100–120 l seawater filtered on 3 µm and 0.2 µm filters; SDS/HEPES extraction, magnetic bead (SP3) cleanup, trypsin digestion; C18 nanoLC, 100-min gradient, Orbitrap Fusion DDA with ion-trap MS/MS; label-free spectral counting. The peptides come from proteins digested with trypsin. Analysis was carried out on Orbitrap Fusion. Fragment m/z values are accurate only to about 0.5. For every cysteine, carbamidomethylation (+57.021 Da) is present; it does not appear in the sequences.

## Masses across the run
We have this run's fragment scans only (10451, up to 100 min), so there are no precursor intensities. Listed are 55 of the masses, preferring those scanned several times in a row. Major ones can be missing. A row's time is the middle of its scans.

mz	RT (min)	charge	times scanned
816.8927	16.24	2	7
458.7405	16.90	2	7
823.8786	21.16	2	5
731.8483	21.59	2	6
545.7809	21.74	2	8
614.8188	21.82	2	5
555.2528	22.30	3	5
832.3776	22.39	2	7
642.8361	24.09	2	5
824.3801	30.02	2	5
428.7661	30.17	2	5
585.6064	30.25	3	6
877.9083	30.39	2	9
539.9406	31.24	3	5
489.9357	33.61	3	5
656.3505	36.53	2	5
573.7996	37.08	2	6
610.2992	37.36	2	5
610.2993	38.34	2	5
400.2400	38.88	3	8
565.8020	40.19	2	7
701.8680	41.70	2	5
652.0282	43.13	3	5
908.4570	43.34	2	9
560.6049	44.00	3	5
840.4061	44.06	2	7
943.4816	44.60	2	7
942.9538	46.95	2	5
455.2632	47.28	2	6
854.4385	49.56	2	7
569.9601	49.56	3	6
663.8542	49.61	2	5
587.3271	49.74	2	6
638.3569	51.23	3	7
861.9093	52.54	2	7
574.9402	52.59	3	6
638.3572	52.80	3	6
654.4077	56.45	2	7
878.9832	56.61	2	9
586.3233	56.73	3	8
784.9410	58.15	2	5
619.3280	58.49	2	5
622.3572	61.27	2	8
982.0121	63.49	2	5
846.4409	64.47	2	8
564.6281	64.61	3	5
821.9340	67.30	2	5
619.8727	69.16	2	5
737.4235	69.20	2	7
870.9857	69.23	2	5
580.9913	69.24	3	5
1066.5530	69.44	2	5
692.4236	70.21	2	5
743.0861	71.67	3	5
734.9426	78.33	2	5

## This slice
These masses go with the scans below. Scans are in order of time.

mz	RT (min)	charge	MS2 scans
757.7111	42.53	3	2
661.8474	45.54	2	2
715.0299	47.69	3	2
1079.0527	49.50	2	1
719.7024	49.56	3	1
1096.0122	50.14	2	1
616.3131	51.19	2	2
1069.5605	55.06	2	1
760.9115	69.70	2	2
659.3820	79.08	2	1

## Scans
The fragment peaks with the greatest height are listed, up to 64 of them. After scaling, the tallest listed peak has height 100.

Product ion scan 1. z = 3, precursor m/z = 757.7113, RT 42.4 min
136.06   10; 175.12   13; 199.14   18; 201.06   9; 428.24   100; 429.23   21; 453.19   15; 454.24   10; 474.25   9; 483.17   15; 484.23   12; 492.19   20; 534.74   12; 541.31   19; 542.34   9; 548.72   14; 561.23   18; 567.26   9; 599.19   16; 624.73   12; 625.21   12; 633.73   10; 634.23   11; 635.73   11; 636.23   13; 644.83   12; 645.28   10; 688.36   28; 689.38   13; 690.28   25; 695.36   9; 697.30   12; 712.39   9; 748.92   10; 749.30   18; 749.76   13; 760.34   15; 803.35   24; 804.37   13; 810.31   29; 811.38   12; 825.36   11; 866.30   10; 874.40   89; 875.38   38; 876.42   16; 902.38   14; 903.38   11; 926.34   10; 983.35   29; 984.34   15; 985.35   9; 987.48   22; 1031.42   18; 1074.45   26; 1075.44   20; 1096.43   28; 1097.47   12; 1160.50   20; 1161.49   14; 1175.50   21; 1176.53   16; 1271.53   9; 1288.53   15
What each peak is: 175.12 y1 | 428.24 y4 | 541.31 y5 | 688.36 y6 | 874.40 y8 | 987.48 y9 | 1074.45 y10 | 1175.50 y11 | 1288.53 y12 | 644.83 y12++ | 453.19 b4 | 697.30 b6 | 825.36 b7 | 926.34 b8 | 983.35 b9 | 492.19 b9++ | 1096.43 b10 | 548.72 b10++ | 599.19 b11++ | 633.73 b12-H2O++ | 429.23 y4 M+1 | 542.34 y5 M+1 | 689.38 y6 M+1 | 875.38 y8 M+1 | 984.34 b9 M+1 | 1075.44 y10 M+1 | 1097.47 b10 M+1 | 1176.53 y11 M+1
Possible peptides:
- SVHEPM[Oxidation]QTGITSIDAM[Oxidation]IPVGR, probability 0.98

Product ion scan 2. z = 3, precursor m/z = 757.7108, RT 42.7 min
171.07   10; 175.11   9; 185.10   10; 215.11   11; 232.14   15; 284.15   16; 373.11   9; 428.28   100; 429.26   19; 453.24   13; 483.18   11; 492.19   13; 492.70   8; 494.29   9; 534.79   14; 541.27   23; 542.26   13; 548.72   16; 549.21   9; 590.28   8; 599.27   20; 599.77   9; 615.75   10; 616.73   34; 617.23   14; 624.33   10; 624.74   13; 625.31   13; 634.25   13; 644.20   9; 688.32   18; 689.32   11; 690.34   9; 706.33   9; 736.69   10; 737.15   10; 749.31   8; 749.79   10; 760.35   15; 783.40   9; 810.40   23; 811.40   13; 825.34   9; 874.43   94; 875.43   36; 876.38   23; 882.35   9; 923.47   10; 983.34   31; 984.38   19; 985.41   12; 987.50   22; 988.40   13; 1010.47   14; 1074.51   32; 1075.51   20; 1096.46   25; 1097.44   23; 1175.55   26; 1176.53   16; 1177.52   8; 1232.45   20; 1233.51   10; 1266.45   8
Same precursor as scan 1 and at about the same time. The peaks in common include scan 1's y1, y4, y5, y6, y8, y9, y10 and y11.
What each peak is: 175.11 y1 | 232.14 y2 | 428.28 y4 | 541.27 y5 | 688.32 y6 | 874.43 y8 | 987.50 y9 | 494.29 y9++ | 1074.51 y10 | 1175.55 y11 | 453.24 b4 | 825.34 b7 | 983.34 b9 | 492.19 b9++ | 1096.46 b10 | 548.72 b10++ | 599.27 b11++ | 590.28 b11-H2O++ | 783.40 b15-H2O++ | 215.11 y2-NH3 or y4++ | 429.26 y4 M+1 | 689.32 y6 M+1 | 875.43 y8 M+1 | 984.38 b9 M+1 | 988.40 y9 M+1 | 1075.51 y10 M+1 | 1176.53 y11 M+1
Possible peptides:
- SVHEPM[Oxidation]QTGITSIDAM[Oxidation]IPVGR, probability 0.99

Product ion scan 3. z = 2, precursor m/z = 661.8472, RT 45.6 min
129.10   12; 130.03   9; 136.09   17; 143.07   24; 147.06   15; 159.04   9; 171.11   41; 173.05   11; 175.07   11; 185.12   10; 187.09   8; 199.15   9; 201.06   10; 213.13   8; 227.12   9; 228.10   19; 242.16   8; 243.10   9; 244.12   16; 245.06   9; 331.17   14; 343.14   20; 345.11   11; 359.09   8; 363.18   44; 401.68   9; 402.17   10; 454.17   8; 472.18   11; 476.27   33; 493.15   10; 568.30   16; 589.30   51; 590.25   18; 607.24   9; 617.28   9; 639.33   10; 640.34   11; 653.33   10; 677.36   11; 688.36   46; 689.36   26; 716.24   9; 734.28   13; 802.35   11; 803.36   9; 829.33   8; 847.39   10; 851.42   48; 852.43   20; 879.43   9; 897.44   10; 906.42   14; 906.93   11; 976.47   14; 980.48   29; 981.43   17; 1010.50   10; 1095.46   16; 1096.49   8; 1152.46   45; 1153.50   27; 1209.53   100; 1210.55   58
What each peak is: 147.06 y1 | 363.18 y3 | 476.27 y4 | 589.30 y5 | 688.36 y6 | 851.42 y7 | 980.48 y8 | 1095.46 y9 | 1152.46 y10 | 1209.53 y11 | 171.11 b2 | 228.10 b3 | 343.14 b4 | 472.18 b5 | 734.28 b7 | 847.39 b8 | 129.10 y1-H2O | 345.11 y3-H2O | 454.17 b5-H2O | 617.28 b6-H2O | 716.24 b7-H2O | 829.33 b8-H2O | 143.07 a2 | 607.24 a6 | 136.09 Imm-Y | 590.25 y5 M+1 | 689.36 y6 M+1 | 852.43 y7 M+1 | 981.43 y8 M+1 | 1096.49 y9 M+1 | 1153.50 y10 M+1 | 1210.55 y11 M+1
Possible peptides:
- LGGDEYVLLSEK, probability 0.99

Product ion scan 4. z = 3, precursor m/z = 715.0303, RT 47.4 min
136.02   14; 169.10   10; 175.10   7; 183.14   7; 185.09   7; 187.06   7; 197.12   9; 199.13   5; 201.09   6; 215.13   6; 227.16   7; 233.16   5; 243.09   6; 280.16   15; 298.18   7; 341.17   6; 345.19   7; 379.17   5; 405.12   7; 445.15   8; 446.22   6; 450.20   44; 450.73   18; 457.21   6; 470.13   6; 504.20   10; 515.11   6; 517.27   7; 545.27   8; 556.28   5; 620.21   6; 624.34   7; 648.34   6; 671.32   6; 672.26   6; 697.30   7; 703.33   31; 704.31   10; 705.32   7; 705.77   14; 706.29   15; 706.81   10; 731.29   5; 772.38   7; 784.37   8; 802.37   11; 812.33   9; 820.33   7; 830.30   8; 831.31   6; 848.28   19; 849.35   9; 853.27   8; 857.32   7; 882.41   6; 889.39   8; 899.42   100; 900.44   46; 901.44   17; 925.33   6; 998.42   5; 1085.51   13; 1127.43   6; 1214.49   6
What each peak is: 175.10 y1 | 345.19 y3 | 517.27 y5 | 703.33 y7 | 802.37 y8 | 899.42 y9 | 450.20 y9++ | 998.42 y10 | 1085.51 y11 | 648.34 y13++ | 405.12 b4 | 504.20 b5 | 848.28 b9 | 671.32 b14++ | 784.37 y8-H2O | 882.41 y9-NH3 | 187.06 b2-H2O | 830.30 b9-H2O | 1127.43 b12-H2O | 704.31 y7 M+1 | 831.31 b9-H2O M+1 | 900.44 y9 M+1
Possible peptides:
- GM[Oxidation]EAVDTGAPISVPVGEATLGR, probability 0.99

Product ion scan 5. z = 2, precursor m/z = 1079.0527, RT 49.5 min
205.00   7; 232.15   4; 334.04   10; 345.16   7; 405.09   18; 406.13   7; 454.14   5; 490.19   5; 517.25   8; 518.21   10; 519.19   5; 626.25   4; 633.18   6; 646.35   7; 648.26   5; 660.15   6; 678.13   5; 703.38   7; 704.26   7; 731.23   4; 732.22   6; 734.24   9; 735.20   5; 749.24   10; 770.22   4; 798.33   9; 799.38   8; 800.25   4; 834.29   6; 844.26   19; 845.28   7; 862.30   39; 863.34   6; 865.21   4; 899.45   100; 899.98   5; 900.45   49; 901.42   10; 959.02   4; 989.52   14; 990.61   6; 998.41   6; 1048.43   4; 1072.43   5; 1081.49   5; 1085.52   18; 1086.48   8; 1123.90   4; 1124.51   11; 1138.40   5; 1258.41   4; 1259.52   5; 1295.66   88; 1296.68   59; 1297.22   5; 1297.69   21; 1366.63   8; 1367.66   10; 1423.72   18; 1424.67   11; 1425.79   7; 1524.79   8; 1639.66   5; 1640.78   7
What each peak is: no ion series assigned
Possible peptides: not identified

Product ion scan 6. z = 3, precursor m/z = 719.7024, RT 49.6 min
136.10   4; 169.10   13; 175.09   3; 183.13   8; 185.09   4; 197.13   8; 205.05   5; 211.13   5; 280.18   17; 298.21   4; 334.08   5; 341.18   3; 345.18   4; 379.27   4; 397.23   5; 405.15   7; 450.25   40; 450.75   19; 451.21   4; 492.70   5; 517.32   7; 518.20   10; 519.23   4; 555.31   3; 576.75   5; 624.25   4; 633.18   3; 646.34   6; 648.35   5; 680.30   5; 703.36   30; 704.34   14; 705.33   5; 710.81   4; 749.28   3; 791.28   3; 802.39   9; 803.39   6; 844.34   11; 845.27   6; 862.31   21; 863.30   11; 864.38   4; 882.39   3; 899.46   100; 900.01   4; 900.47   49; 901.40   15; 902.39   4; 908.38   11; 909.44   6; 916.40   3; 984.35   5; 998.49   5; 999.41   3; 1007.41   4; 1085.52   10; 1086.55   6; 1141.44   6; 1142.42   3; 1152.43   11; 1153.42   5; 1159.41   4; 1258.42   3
What each peak is: no ion series assigned
Possible peptides: not identified

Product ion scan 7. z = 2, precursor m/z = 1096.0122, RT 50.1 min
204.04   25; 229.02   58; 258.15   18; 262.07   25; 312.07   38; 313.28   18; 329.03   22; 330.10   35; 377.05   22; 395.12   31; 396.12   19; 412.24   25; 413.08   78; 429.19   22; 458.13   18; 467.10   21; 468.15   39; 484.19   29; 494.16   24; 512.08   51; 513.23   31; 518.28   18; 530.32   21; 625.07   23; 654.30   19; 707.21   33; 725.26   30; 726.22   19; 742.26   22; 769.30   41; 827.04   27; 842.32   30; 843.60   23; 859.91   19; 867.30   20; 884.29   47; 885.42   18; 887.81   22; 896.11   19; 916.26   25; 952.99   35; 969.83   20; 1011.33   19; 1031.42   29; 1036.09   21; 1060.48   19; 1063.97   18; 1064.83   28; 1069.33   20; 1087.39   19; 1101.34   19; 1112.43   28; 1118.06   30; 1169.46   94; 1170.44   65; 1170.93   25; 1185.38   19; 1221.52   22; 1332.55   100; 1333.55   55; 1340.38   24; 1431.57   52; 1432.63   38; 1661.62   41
What each peak is: 377.05 y3 | 769.30 y7 | 884.29 y8 | 1112.43 y10 | 1169.46 y11 | 1332.55 y12 | 1431.57 y13 | 1661.62 y15 | 229.02 b2 | 330.10 b3 | 530.32 b5 | 258.15 y2-H2O | 867.30 y8-NH3 | 312.07 b3-H2O | 413.08 b4-H2O | 742.26 b7-H2O | 842.32 b8-NH3 | 885.42 y8 M+1 | 1170.44 y11 M+1 | 1333.55 y12 M+1 | 1432.63 y13 M+1
Possible peptides:
- NNTTVTEVYGDIDSGTFTEK, probability 0.99

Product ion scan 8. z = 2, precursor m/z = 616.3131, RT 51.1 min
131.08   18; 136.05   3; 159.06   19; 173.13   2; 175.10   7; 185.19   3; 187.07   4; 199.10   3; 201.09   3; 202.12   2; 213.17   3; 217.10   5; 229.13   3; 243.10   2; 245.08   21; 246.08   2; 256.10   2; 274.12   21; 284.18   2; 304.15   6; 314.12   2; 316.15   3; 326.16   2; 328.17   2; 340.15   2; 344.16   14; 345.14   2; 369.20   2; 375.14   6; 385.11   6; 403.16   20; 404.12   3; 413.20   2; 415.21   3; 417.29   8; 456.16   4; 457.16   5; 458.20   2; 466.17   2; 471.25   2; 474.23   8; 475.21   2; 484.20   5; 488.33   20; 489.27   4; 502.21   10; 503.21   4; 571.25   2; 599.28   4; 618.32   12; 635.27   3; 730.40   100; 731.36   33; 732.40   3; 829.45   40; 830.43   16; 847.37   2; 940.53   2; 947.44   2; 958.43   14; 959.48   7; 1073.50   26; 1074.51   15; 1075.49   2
What each peak is: 175.10 y1 | 304.15 y2 | 417.29 y3 | 488.33 y4 | 730.40 y6 | 829.45 y7 | 415.21 y7++ | 958.43 y8 | 1073.50 y9 | 159.06 b2 | 274.12 b3 | 403.16 b4 | 502.21 b5 | 599.28 y5-H2O | 940.53 y8-H2O | 256.10 b3-H2O | 385.11 b4-H2O | 484.20 b5-H2O | 131.08 a2 | 375.14 a4 | 474.23 a5 | 404.12 b4 M+1 | 489.27 y4 M+1 | 503.21 b5 M+1 | 731.36 y6 M+1 | 830.43 y7 M+1 | 959.48 y8 M+1 | 1074.51 y9 M+1
Possible peptides:
- SADEVIEALER, probability 0.99

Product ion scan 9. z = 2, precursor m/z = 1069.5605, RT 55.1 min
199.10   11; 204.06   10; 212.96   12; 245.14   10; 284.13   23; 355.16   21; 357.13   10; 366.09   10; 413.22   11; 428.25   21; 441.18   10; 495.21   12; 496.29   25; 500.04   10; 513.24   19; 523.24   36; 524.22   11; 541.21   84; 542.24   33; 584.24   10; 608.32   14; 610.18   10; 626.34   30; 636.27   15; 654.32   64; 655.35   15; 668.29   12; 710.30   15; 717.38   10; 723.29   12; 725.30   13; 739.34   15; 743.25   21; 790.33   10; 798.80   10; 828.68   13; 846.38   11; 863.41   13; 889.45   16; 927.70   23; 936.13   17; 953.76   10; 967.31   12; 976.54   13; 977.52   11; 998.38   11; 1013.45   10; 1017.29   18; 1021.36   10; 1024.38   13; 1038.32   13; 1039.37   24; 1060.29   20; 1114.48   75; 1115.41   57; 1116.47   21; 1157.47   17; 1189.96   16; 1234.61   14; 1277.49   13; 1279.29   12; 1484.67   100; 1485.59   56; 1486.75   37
What each peak is: 668.29 y6 | 739.34 y7 | 1017.29 y9 | 1114.48 y10 | 1484.67 y14 | 284.13 b3 | 355.16 b4 | 541.21 b6 | 654.32 b7 | 1024.38 b11 | 523.24 b6-H2O | 636.27 b7-H2O | 199.10 a2 | 513.24 a6 | 626.34 a7 | 723.29 a8 | 524.22 b6-H2O M+1 | 542.24 b6 M+1 | 655.35 b7 M+1 | 1115.41 y10 M+1 | 1485.59 y14 M+1
Possible peptides:
- LIGAGELPSSVPYDASSLYAK, probability 0.90

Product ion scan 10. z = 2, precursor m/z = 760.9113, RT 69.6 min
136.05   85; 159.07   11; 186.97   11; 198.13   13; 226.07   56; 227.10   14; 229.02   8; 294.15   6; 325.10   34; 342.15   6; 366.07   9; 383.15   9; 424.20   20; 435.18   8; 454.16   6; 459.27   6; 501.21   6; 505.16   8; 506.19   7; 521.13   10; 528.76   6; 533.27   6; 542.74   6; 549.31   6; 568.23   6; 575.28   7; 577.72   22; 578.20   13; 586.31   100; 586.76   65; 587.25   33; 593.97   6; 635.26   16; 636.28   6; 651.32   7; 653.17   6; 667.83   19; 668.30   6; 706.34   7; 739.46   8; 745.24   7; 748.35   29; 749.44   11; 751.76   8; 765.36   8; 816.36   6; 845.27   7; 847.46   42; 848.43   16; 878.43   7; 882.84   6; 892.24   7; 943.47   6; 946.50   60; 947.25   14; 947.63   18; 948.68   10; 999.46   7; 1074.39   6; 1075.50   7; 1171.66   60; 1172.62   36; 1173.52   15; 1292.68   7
What each peak is: 294.15 y2 | 521.13 y4 | 635.26 y5 | 748.35 y6 | 847.46 y7 | 424.20 y7++ | 946.50 y8 | 1171.66 y10 | 586.31 y10++ | 667.83 y11++ | 186.97 b2 | 575.28 b5 | 159.07 a2 | 745.24 a7 | 751.76 precursor-H2O++ | 136.05 Imm-Y | 636.28 y5 M+1 | 749.44 y6 M+1 | 848.43 y7 M+1 | 1172.62 y10 M+1
Possible peptides:
- DAYPQVVLNNLFK, probability 0.99

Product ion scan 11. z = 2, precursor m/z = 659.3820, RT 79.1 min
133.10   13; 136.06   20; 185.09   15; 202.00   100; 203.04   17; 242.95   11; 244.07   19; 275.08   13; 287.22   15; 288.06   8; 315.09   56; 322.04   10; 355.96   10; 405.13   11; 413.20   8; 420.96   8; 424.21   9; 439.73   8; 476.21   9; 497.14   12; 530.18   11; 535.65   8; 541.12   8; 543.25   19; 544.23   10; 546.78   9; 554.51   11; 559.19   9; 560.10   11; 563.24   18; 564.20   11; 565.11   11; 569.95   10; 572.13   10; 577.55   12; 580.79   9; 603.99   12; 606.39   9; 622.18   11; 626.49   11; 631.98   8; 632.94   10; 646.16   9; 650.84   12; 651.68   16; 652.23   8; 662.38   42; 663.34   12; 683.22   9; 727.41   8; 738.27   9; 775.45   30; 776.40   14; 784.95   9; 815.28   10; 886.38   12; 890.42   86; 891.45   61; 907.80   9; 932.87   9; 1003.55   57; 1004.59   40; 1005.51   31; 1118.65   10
What each peak is: 322.04 y2 | 563.24 y4 | 662.38 y5 | 775.45 y6 | 890.42 y7 | 1003.55 y8 | 202.00 b2 | 315.09 b3 | 543.25 b5 | 185.09 b2-NH3 | 738.27 b7-NH3 | 727.41 a7 | 663.34 y5 M+1 | 776.40 y6 M+1 | 891.45 y7 M+1 | 1004.59 y8 M+1
Possible peptides:
- SNILDIVQIFR, probability 0.99

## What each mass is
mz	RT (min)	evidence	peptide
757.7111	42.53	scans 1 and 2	SVHEPM[Oxidation]QTGITSIDAM[Oxidation]IPVGR
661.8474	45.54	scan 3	LGGDEYVLLSEK
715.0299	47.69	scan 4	GM[Oxidation]EAVDTGAPISVPVGEATLGR
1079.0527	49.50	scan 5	unknown
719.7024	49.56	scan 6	unknown
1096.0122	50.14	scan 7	NNTTVTEVYGDIDSGTFTEK
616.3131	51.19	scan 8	SADEVIEALER
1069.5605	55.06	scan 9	LIGAGELPSSVPYDASSLYAK
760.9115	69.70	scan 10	DAYPQVVLNNLFK
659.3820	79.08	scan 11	SNILDIVQIFR